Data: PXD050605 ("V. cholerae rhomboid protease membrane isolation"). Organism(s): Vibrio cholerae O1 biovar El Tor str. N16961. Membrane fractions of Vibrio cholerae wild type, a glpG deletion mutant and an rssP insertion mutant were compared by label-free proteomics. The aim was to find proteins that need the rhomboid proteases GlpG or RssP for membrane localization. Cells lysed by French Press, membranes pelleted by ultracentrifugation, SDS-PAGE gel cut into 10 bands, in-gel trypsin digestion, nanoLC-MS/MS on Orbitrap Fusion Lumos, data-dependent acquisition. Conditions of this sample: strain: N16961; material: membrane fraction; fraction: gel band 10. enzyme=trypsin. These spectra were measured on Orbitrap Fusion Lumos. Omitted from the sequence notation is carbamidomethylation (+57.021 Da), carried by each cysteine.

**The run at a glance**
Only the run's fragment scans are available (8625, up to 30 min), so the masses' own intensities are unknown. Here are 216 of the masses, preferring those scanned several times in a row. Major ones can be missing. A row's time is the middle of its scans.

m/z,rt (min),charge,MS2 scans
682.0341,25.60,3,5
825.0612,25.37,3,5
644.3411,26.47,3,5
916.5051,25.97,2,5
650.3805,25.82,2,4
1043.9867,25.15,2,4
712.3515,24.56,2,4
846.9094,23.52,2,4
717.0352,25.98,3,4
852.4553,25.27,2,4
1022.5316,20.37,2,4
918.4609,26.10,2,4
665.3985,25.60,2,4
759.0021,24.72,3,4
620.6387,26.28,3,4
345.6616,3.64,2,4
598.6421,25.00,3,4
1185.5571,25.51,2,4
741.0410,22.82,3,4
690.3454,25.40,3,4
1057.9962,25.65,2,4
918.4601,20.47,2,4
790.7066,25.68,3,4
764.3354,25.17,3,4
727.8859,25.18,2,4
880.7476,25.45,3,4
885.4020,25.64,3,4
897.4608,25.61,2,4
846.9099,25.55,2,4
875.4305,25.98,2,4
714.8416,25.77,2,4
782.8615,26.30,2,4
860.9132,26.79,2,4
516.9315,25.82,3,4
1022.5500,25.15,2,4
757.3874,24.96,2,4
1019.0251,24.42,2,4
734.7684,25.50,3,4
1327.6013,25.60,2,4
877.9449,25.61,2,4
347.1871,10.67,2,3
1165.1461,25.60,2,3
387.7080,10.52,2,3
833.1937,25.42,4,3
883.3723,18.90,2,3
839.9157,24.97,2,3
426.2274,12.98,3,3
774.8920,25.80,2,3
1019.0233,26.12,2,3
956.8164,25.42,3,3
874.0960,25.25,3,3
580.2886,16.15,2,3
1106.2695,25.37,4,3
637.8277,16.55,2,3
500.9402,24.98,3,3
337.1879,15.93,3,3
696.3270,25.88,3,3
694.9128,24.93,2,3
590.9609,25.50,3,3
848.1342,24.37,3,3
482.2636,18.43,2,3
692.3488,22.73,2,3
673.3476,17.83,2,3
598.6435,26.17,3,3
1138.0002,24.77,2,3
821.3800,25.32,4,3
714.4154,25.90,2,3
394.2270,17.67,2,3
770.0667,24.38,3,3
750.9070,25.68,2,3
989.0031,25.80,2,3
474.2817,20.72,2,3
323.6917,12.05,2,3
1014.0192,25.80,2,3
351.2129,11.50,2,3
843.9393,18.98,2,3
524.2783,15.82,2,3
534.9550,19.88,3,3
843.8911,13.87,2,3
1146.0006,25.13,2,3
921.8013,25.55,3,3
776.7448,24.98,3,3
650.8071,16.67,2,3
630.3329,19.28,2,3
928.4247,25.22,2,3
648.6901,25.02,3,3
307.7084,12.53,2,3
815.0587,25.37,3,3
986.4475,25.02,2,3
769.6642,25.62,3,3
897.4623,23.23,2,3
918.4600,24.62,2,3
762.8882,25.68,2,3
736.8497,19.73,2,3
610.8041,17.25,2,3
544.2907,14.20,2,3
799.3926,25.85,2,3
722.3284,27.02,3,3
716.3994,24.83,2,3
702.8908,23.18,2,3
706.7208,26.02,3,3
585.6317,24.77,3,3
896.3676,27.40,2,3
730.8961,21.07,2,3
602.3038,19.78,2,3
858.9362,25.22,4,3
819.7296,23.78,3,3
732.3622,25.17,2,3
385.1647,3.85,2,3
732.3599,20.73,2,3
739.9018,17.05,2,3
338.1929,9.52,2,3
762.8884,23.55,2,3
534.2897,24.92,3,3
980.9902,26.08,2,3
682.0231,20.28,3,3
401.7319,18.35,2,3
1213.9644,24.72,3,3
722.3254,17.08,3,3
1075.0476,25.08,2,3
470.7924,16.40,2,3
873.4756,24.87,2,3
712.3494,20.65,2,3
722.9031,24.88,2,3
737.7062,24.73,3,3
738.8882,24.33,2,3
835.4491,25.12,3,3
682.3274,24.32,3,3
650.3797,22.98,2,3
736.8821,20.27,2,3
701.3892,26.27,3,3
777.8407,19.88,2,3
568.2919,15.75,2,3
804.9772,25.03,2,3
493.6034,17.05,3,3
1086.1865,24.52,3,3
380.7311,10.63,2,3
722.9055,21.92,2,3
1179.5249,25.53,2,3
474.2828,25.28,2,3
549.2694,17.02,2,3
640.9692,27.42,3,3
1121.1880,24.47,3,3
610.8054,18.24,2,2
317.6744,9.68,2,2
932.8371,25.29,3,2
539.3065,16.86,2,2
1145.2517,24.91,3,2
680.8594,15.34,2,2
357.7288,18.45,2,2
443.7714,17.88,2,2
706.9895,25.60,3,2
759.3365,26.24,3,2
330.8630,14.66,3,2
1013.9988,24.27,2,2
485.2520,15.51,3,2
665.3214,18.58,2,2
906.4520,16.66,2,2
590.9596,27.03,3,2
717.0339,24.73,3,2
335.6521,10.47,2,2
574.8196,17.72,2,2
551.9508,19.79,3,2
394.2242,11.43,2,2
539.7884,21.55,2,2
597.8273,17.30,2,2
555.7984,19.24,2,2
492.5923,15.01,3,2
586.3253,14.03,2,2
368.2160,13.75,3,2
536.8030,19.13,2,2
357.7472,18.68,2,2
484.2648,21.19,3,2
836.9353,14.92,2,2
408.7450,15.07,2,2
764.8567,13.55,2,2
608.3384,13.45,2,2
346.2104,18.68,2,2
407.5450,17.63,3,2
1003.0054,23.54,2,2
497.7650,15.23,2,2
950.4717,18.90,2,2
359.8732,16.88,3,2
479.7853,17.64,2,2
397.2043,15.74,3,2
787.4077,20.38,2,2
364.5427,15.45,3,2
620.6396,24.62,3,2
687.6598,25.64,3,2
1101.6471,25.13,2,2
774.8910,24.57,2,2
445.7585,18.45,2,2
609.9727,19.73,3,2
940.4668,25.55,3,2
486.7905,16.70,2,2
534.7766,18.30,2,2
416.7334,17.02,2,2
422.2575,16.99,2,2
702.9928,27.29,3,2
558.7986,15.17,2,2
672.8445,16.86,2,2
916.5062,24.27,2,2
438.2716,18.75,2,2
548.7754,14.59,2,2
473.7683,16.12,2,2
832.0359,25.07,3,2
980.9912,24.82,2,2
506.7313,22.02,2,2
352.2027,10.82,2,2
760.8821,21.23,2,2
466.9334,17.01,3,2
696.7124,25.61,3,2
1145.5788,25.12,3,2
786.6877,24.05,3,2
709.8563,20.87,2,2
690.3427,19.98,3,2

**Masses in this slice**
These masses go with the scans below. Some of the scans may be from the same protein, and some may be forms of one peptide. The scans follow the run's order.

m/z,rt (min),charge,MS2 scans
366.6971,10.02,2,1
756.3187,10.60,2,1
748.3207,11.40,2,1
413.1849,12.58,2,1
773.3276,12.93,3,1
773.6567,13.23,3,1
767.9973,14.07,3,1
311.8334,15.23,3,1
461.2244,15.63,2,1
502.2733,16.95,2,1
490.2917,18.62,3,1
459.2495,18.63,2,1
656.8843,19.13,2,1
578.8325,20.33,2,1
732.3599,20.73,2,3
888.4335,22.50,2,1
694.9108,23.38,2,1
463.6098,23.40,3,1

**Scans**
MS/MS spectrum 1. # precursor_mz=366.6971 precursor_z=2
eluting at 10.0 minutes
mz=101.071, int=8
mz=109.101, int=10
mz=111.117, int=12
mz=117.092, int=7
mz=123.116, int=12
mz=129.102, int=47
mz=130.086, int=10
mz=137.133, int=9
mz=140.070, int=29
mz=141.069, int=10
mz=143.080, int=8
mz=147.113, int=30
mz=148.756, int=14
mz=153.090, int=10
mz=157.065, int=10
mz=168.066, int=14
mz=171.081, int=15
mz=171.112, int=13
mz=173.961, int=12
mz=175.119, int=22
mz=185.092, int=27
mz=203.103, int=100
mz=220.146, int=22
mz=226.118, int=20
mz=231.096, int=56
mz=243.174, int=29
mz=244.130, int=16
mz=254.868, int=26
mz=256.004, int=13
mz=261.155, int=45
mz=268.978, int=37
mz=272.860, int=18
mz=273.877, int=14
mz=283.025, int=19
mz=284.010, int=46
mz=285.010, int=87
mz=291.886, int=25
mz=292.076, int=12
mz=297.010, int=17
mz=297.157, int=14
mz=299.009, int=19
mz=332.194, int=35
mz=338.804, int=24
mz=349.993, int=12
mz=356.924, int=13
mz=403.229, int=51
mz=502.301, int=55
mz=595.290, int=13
Rank 1: TEVAANK
Match probability: 99%
Fragment assignments: {"y1-H2O": 129.102, "y1-NH3": 130.086, "y1": 147.113, "a2": 203.103, "b2": 231.096, "y2-NH3": 244.130, "y2": 261.155, "y3": 332.194, "y4": 403.229, "y5": 502.301}

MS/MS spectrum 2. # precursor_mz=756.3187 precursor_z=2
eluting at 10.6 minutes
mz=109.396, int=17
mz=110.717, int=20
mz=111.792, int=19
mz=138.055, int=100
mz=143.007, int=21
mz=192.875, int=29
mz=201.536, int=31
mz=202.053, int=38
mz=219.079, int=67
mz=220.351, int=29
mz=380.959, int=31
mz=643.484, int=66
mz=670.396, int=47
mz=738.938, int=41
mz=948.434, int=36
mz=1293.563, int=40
Rank 1: AM(+15.99)SEEESNSAANQK
Match probability: 60%
Fragment assignments: {"b2": 219.079, "y9": 948.434, "y12": 1293.563}

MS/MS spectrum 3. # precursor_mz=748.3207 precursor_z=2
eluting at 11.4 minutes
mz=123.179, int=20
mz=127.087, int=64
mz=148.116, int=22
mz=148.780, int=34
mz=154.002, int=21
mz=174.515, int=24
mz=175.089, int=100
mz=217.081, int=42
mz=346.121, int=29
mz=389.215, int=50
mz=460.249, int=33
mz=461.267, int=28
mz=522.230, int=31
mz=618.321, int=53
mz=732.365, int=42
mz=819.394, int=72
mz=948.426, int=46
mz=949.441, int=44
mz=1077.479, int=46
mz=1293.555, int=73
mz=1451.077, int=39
Rank 1: AMSEEESNSAANQK
Match probability: 99%
Fragment assignments: {"a2": 175.089, "int SE": 217.081, "y3": 389.215, "y4": 460.249, "y6": 618.321, "y7": 732.365, "y8": 819.394, "y9": 948.426, "y10": 1077.479, "y12": 1293.555}

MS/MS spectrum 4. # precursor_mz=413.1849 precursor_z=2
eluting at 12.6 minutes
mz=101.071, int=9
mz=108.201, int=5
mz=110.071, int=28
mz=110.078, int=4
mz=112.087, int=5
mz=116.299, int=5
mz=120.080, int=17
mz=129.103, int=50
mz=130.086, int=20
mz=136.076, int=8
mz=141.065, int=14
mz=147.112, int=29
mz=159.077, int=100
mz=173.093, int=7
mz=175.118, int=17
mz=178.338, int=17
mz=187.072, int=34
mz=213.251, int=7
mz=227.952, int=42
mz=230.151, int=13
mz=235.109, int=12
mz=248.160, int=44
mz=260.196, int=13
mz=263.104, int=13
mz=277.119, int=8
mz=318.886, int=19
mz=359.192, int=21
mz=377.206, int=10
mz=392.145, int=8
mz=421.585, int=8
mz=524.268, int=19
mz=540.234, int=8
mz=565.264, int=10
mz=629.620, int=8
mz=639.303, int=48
Rank 1: DADFETK
Match probability: 99%
Fragment assignments: {"imm. F": 120.080, "y1-H2O": 129.103, "y1-NH3": 130.086, "y1": 147.112, "a2": 159.077, "b2": 187.072, "y2-H2O": 230.151, "int DF-CO": 235.109, "y2": 248.160, "int DF": 263.104, "int FE": 277.119, "y3-H2O": 359.192, "y3": 377.206, "int DFE": 392.145, "y4": 524.268, "y5": 639.303}

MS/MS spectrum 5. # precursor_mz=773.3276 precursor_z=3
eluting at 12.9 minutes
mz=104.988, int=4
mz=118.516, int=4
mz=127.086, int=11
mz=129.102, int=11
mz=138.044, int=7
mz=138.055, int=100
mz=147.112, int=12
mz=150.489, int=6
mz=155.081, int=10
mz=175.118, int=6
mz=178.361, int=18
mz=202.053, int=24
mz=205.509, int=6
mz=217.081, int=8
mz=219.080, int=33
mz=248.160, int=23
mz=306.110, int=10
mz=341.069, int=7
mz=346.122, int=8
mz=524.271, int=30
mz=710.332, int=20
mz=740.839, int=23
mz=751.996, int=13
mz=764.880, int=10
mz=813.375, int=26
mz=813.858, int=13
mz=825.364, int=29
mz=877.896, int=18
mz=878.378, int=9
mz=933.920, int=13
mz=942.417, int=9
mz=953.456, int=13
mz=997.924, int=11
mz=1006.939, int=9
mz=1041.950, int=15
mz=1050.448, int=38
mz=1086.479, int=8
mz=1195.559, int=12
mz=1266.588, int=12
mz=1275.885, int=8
Compared with scan 4, this peptide measures about 1492.61 Da heavier. The peaks in common include scan 4's y1, y2 and y4.
Rank 1: AM(+15.99)SEEESNSAANQKDADFETK
Match probability: 99%
Fragment assignments: {"y1-H2O": 129.102, "y1": 147.112, "b2-CH4SO": 155.081, "int SE": 217.081, "b2": 219.080, "y2": 248.160, "b3": 306.110, "int SEE": 346.122, "y4": 524.271, "y6": 710.332, "prec-CH4SO+++": 751.996, "y15++": 813.375, "y7": 825.364, "y16++": 877.896, "y17++": 942.417, "y8": 953.456, "y18-H2O++": 997.924, "y18++": 1006.939, "y19-NH3++": 1041.950, "y19++": 1050.448, "y10": 1195.559, "y11": 1266.588}

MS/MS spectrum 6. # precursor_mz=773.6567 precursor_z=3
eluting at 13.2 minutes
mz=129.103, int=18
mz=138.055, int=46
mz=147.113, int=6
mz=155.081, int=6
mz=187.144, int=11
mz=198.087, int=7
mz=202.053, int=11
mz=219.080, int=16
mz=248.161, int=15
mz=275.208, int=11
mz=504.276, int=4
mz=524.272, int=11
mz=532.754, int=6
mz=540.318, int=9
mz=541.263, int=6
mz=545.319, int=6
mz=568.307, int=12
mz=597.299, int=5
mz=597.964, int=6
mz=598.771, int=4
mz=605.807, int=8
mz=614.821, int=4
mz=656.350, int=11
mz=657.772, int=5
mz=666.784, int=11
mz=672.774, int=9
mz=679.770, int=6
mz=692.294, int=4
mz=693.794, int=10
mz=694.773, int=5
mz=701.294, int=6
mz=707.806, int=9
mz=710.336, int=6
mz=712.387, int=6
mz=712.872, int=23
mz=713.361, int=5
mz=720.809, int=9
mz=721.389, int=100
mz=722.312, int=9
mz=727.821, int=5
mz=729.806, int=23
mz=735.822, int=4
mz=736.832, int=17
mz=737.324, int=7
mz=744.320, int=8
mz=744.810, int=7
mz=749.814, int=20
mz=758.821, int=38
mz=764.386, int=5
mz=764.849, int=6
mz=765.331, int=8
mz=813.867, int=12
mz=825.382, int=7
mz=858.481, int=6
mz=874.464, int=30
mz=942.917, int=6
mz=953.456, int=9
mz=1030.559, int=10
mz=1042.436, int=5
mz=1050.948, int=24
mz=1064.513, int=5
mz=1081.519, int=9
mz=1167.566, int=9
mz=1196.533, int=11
Compared with scan 5, this peptide measures about 0.99 Da heavier. Shared peaks include that scan's b2, y1, y2, y4, y6 and y8. Moved by the same mass, divided by the ion's charge: that scan's y10 to 1196.533, y15++ to 813.867, y17++ to 942.917, y19++ to 1050.948.
Rank 1: AM(+15.99)SEEESNSAAN(+0.98)QKDADFETK
Match probability: 95%
Fragment assignments: {"y1-H2O": 129.103, "y1": 147.113, "b2-CH4SO": 155.081, "b2": 219.080, "y2": 248.161, "y4": 524.272, "y9-NH3++": 532.754, "y9++": 541.263, "y10++": 598.771, "y6": 710.336, "y15++": 813.867, "y17++": 942.917, "y8": 953.456, "y19-NH3++": 1042.436, "y19++": 1050.948, "y9": 1081.519, "y10": 1196.533}

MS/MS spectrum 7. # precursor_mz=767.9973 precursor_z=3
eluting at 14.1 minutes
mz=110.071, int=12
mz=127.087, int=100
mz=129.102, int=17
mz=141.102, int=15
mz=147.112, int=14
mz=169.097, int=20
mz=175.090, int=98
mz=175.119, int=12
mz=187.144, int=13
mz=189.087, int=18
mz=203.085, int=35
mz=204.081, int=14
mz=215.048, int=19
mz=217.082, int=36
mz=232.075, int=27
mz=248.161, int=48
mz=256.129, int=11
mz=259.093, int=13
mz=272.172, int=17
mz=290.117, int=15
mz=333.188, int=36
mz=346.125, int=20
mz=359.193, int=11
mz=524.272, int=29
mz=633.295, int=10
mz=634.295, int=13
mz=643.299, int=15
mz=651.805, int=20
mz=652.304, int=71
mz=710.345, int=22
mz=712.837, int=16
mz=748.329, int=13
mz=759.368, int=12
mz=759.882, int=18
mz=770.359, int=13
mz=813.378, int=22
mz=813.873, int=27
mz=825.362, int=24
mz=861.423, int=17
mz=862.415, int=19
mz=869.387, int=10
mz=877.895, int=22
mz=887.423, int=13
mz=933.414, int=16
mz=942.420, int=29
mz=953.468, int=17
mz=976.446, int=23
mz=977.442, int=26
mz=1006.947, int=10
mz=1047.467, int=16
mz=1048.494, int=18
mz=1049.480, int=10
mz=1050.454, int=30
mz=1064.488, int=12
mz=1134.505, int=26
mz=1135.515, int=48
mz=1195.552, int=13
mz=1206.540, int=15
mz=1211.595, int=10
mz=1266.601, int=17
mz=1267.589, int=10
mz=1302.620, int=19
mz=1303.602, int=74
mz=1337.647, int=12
Relative to scan 5, the neutral mass is about 15.99 Da lighter. The peaks in common include scan 5's y8, y10, y11, y15++, y16++, y17++, y18++ and y19++. Shifted by that mass: that scan's b2 to 203.085, b3 to 290.117.
Rank 1: AMSEEESNSAANQKDADFETK
Match probability: 99%
Fragment assignments: {"y1-H2O": 129.102, "y1": 147.112, "a2": 175.090, "b2": 203.085, "y2": 248.161, "b3": 290.117, "int SEE": 346.125, "y3-H2O": 359.193, "y4": 524.272, "y6": 710.345, "y13++": 712.837, "y15++": 813.378, "y15++ M+1": 813.873, "y7": 825.362, "y16-NH3++": 869.387, "y16++": 877.895, "y17-H2O++": 933.414, "y17++": 942.420, "y8": 953.468, "y18++": 1006.947, "y19++": 1050.454, "y9-NH3": 1064.488, "y10": 1195.552, "y11": 1266.601, "y12": 1337.647}

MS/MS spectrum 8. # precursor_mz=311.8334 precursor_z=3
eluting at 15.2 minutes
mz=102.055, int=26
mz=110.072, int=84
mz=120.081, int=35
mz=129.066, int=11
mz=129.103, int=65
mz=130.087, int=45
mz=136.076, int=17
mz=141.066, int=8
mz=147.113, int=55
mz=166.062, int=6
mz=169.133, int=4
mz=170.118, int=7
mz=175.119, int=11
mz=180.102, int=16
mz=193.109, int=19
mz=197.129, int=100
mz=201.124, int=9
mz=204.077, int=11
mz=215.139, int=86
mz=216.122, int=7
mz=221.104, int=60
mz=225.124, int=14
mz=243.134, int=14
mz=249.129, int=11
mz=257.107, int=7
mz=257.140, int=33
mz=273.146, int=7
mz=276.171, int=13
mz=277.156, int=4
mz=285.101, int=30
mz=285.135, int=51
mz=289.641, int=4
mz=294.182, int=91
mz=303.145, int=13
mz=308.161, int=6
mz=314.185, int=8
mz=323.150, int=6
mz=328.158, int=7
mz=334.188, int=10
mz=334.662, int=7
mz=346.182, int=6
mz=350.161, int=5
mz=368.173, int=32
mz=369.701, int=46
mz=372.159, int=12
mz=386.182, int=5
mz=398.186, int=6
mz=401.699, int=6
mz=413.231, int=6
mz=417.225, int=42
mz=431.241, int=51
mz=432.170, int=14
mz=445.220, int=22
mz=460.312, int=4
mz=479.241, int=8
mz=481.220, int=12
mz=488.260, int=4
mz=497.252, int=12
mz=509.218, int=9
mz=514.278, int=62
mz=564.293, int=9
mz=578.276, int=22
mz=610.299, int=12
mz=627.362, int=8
Rank 1: IELM(+15.99)HFK
Match probability: 99%
Fragment assignments: {"imm. E": 102.055, "imm. H": 110.072, "imm. F": 120.081, "y1-H2O": 129.103, "y1-NH3": 130.087, "y1": 147.113, "a2": 215.139, "y3++": 216.122, "b2-H2O": 225.124, "b2": 243.134, "y2-H2O": 276.171, "y2-NH3": 277.156, "y4++": 289.641, "y2": 294.182, "y5-CH4SO++": 314.185, "y5++": 346.182, "int LM(+15.99)H": 398.186, "y6-H2O++": 401.699, "y3-H2O": 413.231, "y3": 431.241, "int M(+15.99)HF": 432.170, "y4-CH4SO": 514.278, "y4": 578.276, "y5-CH4SO": 627.362}

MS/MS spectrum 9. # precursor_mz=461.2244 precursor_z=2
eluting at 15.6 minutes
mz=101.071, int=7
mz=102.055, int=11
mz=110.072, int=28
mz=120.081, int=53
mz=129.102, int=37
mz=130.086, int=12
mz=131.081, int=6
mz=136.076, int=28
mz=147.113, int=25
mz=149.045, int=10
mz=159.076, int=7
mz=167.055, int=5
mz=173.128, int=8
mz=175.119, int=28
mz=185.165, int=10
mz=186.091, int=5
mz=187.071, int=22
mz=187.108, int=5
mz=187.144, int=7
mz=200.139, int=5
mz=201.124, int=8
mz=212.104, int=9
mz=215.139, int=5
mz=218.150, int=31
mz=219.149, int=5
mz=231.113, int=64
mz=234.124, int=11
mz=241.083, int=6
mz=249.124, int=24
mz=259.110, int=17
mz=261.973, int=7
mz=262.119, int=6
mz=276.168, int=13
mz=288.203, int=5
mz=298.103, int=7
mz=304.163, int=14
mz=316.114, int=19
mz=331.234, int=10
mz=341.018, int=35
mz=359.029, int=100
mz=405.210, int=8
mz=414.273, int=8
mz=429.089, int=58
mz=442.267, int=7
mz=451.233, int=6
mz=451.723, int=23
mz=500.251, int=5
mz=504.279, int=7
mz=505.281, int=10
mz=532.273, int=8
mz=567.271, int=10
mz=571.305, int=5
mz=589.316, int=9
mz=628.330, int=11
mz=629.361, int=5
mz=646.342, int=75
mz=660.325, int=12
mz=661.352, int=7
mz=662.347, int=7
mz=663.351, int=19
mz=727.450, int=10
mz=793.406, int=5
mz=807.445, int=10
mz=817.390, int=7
Rank 1: NFQIDER
Match probability: 90%
Fragment assignments: {"imm. Q": 101.071, "imm. E": 102.055, "imm. F": 120.081, "y1": 175.119, "a2": 234.124, "b2": 262.119, "y2": 304.163, "y4": 532.273, "y5": 660.325}
Probable co-eluting peptide: EFGEEIAK [z=2] - y1 147.113, y2 218.150, y3 331.234, y5 589.316, y6 646.342, y7 793.406

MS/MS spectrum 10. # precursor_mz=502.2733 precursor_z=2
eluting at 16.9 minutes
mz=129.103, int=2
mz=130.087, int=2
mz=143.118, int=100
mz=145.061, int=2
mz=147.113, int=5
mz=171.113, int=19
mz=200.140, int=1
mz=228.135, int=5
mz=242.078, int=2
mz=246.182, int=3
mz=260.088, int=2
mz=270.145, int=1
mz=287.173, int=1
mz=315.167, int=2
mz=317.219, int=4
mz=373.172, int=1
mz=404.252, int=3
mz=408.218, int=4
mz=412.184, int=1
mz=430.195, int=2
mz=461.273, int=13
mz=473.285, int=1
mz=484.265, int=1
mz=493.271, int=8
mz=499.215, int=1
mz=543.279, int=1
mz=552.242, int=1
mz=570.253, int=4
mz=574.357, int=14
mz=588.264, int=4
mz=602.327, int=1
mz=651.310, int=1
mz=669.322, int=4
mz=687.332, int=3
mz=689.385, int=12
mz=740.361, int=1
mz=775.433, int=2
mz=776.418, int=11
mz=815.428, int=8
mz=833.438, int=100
Rank 1: GIGSDLGSAVK
Match probability: 99%
Fragment assignments: {"y1-H2O": 129.103, "y1-NH3": 130.087, "a2": 143.118, "int GS": 145.061, "y1": 147.113, "b2": 171.113, "a3": 200.140, "b3": 228.135, "int GSD-H2O": 242.078, "y2": 246.182, "int GSD": 260.088, "a4": 287.173, "b4": 315.167, "y3": 317.219, "int IGSD": 373.172, "y4": 404.252, "y9-H2O++": 408.218, "b5-H2O": 412.184, "b5": 430.195, "y5": 461.273, "prec-H2O++": 493.271, "b6": 543.279, "y6": 574.357, "b8-H2O": 669.322, "b8": 687.332, "y7": 689.385, "b9-H2O": 740.361, "y8": 776.418, "y9-H2O": 815.428, "y9": 833.438}

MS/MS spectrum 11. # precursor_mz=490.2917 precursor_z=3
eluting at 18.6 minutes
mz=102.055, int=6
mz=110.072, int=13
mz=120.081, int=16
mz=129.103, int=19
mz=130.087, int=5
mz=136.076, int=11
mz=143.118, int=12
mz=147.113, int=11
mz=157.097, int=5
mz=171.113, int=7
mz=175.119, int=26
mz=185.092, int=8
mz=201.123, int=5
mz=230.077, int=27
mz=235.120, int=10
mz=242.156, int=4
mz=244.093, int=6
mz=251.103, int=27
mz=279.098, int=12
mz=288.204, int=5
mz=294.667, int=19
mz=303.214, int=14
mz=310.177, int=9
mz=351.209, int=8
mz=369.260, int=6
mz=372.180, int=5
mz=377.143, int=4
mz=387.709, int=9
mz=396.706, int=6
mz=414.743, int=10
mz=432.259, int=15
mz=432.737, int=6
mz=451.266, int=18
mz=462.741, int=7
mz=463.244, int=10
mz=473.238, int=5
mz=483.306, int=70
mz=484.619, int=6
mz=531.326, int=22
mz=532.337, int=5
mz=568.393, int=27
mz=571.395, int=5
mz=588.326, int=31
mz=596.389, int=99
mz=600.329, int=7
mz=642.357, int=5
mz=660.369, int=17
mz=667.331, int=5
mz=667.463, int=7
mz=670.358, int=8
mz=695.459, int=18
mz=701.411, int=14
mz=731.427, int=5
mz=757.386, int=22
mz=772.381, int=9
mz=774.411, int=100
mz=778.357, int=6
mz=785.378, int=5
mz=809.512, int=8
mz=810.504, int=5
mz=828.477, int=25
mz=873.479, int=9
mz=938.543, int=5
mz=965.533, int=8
Rank 1: RVINLVNEVEKR
Match probability: 99%
Fragment assignments: {"imm. E": 102.055, "b2-NH3++": 120.081, "y1": 175.119, "b4++": 242.156, "int NE": 244.093, "y2": 303.214, "b3": 369.260, "y6++": 387.709, "y3": 432.259, "b4": 483.306, "prec-NH3+++": 484.619, "y4": 531.326, "a5": 568.393, "b5": 596.389, "y5-H2O": 642.357, "y5": 660.369, "a6": 667.463, "b6": 695.459, "y6-NH3": 757.386, "y6": 774.411, "y7": 873.479, "b8": 938.543}
Probable co-eluting peptide: LGTPHHPCLAVLR [z=3] - b2 171.113, y2 288.204, y5 571.395, y6 731.427, y7 828.477, y8 965.533

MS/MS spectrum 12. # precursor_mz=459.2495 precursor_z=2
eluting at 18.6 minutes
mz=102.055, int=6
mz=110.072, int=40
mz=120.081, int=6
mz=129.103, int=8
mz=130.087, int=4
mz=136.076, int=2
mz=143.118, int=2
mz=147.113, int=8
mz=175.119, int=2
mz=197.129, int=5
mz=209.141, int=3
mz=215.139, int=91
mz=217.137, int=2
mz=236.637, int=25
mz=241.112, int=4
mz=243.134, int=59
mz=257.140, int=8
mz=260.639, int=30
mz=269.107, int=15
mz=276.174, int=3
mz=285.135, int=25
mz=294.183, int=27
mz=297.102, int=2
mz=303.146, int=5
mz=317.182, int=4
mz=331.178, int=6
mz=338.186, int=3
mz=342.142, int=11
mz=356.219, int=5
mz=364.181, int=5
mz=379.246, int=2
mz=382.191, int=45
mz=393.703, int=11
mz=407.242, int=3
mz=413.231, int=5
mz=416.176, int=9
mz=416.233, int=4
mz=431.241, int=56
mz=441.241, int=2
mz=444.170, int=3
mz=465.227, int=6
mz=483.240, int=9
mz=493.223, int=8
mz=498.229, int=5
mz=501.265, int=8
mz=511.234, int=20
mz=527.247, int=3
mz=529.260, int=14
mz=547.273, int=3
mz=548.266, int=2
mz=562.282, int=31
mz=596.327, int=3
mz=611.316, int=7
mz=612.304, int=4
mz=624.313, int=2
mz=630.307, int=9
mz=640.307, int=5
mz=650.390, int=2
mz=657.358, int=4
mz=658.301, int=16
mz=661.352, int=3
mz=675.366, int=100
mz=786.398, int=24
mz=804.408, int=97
Against scan 8, this peptide measures about 15.99 Da lighter. Shared peaks include scan 8's b2, y1, y2 and y3. Moved by the same mass, divided by the ion's charge: scan 8's y4 to 562.282, y5++ to 338.186.
Rank 1: IELMHFK
Match probability: 99%
Fragment assignments: {"imm. E": 102.055, "imm. H": 110.072, "imm. F": 120.081, "y1-H2O": 129.103, "y1-NH3": 130.087, "y1": 147.113, "a2": 215.139, "int MH-CO": 241.112, "b2": 243.134, "int HF-CO": 257.140, "int MH": 269.107, "y2-H2O": 276.174, "int HF": 285.135, "y2": 294.183, "y5++": 338.186, "b3": 356.219, "int LMH": 382.191, "y6-H2O++": 393.703, "y3-H2O": 413.231, "int MHF": 416.176, "y3": 431.241, "int ELMH": 511.234, "int LMHF": 529.260, "y4": 562.282, "a5": 596.327, "b5": 624.313, "y5": 675.366, "y6-H2O": 786.398, "y6": 804.408}

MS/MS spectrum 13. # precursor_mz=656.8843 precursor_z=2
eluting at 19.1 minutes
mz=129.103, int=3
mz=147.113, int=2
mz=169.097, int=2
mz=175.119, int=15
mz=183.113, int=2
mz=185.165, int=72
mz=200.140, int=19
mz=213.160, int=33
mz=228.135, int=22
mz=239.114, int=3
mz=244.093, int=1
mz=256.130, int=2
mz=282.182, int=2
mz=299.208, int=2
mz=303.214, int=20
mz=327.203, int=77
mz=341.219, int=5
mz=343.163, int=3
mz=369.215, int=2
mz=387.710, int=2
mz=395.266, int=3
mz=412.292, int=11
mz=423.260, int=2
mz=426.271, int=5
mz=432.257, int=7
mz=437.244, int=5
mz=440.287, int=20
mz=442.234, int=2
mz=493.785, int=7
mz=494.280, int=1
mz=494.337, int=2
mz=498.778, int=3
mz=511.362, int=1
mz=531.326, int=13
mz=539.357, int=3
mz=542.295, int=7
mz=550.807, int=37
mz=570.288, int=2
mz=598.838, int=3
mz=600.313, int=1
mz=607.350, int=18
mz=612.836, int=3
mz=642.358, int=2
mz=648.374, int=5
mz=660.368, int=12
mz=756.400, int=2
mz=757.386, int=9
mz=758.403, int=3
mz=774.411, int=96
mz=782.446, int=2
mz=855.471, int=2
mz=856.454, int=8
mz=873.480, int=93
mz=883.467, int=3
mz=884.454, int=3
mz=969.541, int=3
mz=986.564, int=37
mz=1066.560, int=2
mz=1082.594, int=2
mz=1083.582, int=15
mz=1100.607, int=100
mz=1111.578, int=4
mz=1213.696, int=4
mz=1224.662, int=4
Against scan 11, the neutral mass is about 156.10 Da lighter. The peaks in common include scan 11's y1, y2, y3, y4, y5, y6, y6++ and y7. Shifted by that mass: that scan's b3 to 213.160 (b2 here), b4 to 327.203 (b3 here), b5 to 440.287 (b4 here), b6 to 539.357 (b5 here), b8 to 782.446 (b7 here).
Rank 1: VINLVNEVEKR
Match probability: 99%
Fragment assignments: {"y1": 175.119, "a2": 185.165, "int IN-CO": 200.140, "b2": 213.160, "int IN": 228.135, "int NE": 244.093, "a3": 299.208, "y2": 303.214, "b3": 327.203, "int INL": 341.219, "int VNE": 343.163, "y6++": 387.710, "a4": 412.292, "b4-NH3": 423.260, "y3": 432.257, "y7++": 437.244, "b4": 440.287, "int VNEV": 442.234, "y8++": 493.785, "a5": 511.362, "y4": 531.326, "b5": 539.357, "y9-NH3++": 542.295, "y9++": 550.807, "y10-NH3++": 598.838, "y10++": 607.350, "y5-H2O": 642.358, "prec-NH3++": 648.374, "y5": 660.368, "y6-H2O": 756.400, "y6-NH3": 757.386, "y6": 774.411, "b7": 782.446, "y7-H2O": 855.471, "y7-NH3": 856.454, "y7": 873.480, "y8-NH3": 969.541, "y8": 986.564, "y9-H2O": 1082.594, "y9-NH3": 1083.582, "y9": 1100.607, "y10": 1213.696}

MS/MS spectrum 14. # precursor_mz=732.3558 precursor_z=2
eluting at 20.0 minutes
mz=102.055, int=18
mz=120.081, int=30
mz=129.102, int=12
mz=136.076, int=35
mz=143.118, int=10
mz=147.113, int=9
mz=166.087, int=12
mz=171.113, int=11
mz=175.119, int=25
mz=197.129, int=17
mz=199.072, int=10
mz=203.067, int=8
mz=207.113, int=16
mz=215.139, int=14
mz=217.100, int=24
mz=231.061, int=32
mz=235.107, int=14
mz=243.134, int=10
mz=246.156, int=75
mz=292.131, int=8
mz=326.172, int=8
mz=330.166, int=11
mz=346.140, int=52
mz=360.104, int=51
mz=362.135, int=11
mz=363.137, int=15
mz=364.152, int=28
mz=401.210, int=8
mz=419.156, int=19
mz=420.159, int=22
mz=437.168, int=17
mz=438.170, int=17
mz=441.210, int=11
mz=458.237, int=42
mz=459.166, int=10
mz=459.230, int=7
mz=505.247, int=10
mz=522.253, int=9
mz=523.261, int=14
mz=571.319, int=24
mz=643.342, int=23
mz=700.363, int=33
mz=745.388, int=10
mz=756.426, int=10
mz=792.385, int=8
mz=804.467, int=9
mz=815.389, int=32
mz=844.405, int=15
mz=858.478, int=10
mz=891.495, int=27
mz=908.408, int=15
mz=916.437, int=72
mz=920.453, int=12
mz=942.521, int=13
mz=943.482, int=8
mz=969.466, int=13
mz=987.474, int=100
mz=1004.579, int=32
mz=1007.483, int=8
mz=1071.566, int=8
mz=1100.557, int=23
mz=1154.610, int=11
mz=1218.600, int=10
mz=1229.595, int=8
Rank 1: FSEIATDEIPDAR
Match probability: 99%
Fragment assignments: {"imm. E": 102.055, "imm. F": 120.081, "y1": 175.119, "a2": 207.113, "int EI-CO": 215.139, "b2-H2O": 217.100, "b2": 235.107, "int EI": 243.134, "y2": 246.156, "int IPD": 326.172, "int SEI": 330.166, "b3-H2O": 346.140, "b3": 364.152, "y4-NH3": 441.210, "y4": 458.237, "y5": 571.319, "y6": 700.363, "y7": 815.389, "y8": 916.437, "y9-H2O": 969.466, "y9": 987.474, "y10": 1100.557, "y11": 1229.595}

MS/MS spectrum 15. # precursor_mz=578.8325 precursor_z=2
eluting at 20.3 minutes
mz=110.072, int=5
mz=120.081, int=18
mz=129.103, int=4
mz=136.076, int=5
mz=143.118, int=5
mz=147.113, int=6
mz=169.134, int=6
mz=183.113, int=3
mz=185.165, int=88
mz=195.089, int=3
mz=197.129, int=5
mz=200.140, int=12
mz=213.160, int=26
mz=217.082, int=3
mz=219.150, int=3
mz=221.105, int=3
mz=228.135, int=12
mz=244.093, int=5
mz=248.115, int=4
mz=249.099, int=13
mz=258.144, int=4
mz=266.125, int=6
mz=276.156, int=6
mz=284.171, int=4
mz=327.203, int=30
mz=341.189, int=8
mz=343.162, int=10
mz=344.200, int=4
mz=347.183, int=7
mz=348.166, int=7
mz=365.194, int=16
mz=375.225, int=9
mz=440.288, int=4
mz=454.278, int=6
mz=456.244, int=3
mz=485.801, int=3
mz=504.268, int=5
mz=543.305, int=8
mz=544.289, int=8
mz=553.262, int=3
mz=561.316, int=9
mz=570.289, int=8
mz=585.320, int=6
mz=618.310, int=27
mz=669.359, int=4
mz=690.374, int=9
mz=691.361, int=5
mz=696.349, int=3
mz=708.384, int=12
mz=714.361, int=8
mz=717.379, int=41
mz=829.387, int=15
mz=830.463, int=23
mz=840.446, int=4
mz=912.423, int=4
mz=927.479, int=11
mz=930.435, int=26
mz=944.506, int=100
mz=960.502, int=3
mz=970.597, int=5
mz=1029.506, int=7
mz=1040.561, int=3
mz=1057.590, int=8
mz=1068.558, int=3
Against scan 13, the neutral mass is about 156.10 Da lighter. Shared peaks include that scan's b2, b3 and b4. Shifted by that mass: scan 13's y2 to 147.113 (y1 here), y3 to 276.156 (y2 here), y4 to 375.225 (y3 here), y5 to 504.268 (y4 here), y6 to 618.310 (y5 here).
Rank 1: VINLVNEVEK
Match probability: 99%
Fragment assignments: {"y1-H2O": 129.103, "y1": 147.113, "a2": 185.165, "int IN-CO": 200.140, "b2": 213.160, "int IN": 228.135, "int NE": 244.093, "y2-H2O": 258.144, "y2": 276.156, "b3": 327.203, "int VNE": 343.162, "y3": 375.225, "b4": 440.288, "int LVNE": 456.244, "y4": 504.268, "y5": 618.310, "y6": 717.379, "y7": 830.463, "y8-NH3": 927.479, "y8": 944.506, "y9-NH3": 1040.561, "y9": 1057.590}
Probable co-eluting peptide: QHVPVFVTDEMIGHK [z=3] - b2 266.125, y2 284.171, b3 365.194, y4 454.278, b5 561.316, y5 585.320, b6 708.384, y6 714.361, y7 829.387, y8 930.435, y9 1029.506

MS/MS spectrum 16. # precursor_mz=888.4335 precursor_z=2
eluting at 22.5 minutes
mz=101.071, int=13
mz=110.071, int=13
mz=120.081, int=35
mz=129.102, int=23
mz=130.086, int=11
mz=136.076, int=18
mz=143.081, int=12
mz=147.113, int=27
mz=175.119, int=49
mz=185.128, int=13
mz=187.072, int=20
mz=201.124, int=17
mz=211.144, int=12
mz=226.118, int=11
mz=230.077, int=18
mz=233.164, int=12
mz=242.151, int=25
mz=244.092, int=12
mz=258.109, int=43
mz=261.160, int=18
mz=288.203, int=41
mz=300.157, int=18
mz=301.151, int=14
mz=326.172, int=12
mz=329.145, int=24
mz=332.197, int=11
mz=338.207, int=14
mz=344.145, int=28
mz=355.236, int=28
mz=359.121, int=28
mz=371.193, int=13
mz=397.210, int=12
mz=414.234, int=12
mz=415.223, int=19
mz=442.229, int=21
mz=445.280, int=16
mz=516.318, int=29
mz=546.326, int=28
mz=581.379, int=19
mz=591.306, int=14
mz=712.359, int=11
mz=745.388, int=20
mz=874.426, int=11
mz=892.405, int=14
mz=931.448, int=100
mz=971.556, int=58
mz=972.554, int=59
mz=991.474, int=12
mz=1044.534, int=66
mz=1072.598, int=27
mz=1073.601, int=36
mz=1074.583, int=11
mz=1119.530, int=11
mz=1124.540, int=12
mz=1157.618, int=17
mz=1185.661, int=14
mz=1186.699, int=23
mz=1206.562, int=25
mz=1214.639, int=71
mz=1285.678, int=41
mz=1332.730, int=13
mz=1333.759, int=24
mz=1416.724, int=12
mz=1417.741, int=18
Rank 1: IDDLLSQVEGDSSELR
Match probability: 90%
Fragment assignments: {"imm. Q": 101.071, "y1": 175.119, "a2": 201.124, "y2": 288.203, "b3": 344.145, "y5": 591.306, "y8": 892.405, "y9": 991.474, "y10": 1119.530, "y11": 1206.562}

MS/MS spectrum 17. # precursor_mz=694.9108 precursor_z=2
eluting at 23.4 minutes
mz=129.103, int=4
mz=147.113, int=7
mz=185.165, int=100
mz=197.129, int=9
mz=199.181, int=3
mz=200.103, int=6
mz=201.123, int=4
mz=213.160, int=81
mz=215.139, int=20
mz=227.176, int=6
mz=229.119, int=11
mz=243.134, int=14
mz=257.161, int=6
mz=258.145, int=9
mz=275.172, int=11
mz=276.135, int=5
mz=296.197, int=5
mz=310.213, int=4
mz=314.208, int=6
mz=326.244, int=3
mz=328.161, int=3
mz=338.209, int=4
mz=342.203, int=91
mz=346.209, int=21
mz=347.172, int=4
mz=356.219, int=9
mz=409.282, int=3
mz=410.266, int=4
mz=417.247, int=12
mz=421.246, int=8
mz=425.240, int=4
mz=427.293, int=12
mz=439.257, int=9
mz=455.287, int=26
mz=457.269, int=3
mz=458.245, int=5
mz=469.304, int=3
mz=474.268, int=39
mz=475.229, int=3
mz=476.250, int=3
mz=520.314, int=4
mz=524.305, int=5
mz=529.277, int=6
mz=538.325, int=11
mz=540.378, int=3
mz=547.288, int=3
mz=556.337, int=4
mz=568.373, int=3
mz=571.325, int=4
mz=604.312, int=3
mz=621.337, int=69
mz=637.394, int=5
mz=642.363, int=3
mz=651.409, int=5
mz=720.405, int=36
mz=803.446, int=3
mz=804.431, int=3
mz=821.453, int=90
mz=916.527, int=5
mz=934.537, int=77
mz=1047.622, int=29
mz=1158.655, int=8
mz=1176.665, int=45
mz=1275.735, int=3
Rank 1: LVEILTVFGAAQK
Match probability: 99%
Fragment assignments: {"y1-H2O": 129.103, "y1": 147.113, "a2": 185.165, "int LT-H2O": 197.129, "int IL-CO": 199.181, "int AQ": 200.103, "int TV": 201.123, "b2": 213.160, "int LT": 215.139, "int IL": 227.176, "int VE": 229.119, "int EI": 243.134, "y2-H2O": 257.161, "y2-NH3": 258.145, "y2": 275.172, "int FGA": 276.135, "a3": 314.208, "int GAAQ": 328.161, "int EIL-H2O": 338.209, "b3": 342.203, "y3": 346.209, "int FGAA": 347.172, "int EIL": 356.219, "y4": 417.247, "a4": 427.293, "b4": 455.287, "int EILT": 457.269, "y5": 474.268, "a5": 540.378, "b5": 568.373, "y6-NH3": 604.312, "y6": 621.337, "b6-H2O": 651.409, "y7": 720.405, "y8-H2O": 803.446, "y8-NH3": 804.431, "y8": 821.453, "y9-H2O": 916.527, "y9": 934.537, "y10": 1047.622, "y11-H2O": 1158.655, "y11": 1176.665, "y12": 1275.735}

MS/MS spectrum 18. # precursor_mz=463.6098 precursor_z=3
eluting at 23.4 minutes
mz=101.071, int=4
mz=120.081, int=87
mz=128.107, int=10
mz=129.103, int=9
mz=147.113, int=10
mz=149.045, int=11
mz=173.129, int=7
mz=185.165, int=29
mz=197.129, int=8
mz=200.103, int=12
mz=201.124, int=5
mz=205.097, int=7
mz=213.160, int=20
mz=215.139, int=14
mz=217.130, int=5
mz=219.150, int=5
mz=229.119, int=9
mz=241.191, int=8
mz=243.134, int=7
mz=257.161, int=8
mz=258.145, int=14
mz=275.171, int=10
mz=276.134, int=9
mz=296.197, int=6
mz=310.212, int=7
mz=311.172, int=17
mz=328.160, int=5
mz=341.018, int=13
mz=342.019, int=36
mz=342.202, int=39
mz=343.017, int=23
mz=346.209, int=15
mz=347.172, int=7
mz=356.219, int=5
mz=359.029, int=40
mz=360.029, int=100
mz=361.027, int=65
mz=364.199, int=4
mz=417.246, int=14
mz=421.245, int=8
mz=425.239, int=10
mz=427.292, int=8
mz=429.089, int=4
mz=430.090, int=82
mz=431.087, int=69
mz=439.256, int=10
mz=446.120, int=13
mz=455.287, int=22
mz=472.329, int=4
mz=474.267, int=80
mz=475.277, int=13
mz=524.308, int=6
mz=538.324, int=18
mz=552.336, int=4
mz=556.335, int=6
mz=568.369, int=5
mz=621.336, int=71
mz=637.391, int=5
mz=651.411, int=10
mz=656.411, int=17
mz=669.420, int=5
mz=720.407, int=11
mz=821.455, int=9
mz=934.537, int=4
Same neutral mass as scan 17, in a different charge state and at about the same time. Recurring here: scan 17's y2, y3, y4, y5, y6, y7, y8 and y9.
Rank 1: LVEILTVFGAAQK
Match probability: 99%
Fragment assignments: {"imm. Q": 101.071, "imm. F": 120.081, "y1-H2O": 129.103, "y1": 147.113, "a2": 185.165, "int GAA": 200.103, "b2": 213.160, "y2-H2O": 257.161, "y2-NH3": 258.145, "y2": 275.171, "int FGA": 276.134, "y6++": 311.172, "int GAAQ": 328.160, "b3": 342.202, "y3": 346.209, "int FGAA": 347.172, "int EIL": 356.219, "y4": 417.246, "a4": 427.292, "b4": 455.287, "y5": 474.267, "b5": 568.369, "y6": 621.336, "b6-H2O": 651.411, "b6": 669.420, "y7": 720.407, "y8": 821.455, "y9": 934.537}

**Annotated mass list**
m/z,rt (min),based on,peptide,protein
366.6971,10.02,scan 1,TEVAANK,cheZ
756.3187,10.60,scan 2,AM(+15.99)SEEESNSAANQK (uncertain),"tatA, if the peptide is right"
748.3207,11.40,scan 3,AMSEEESNSAANQK,tatA
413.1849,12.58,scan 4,DADFETK,tatA
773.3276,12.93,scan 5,AM(+15.99)SEEESNSAANQKDADFETK,tatA
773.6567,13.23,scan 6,AM(+15.99)SEEESNSAAN(+0.98)QKDADFETK,tatA
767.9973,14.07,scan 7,AMSEEESNSAANQKDADFETK,tatA
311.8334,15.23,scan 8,IELM(+15.99)HFK,cheZ
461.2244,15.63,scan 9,NFQIDER,cheZ
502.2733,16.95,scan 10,GIGSDLGSAVK,tatA
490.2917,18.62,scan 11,RVINLVNEVEKR,cheZ
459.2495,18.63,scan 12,IELMHFK,cheZ
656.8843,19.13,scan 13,VINLVNEVEKR,cheZ
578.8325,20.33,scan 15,VINLVNEVEK,cheZ
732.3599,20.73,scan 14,FSEIATDEIPDAR,cheZ
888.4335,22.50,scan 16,IDDLLSQVEGDSSELR,cheZ
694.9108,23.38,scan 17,LVEILTVFGAAQK,cheZ
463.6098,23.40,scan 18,LVEILTVFGAAQK,cheZ

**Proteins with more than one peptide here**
- Scans 1, 8, 9, 11, 12, 13, 14, 15, 16, 17 and 18: 9 peptides of Protein phosphatase CheZ (cheZ, A5F6J8). These scans cover residues 54-73, 83-89, 123-129, 135-150 and 172-196 of its 239 residues.
- Scans 3, 4, 5, 6, 7 and 10: 4 peptides of Sec-independent protein translocase protein TatA (tatA, P57051). These scans cover residues 27-37 and 42-62 of its 82 residues. Scan 2 may belong here too.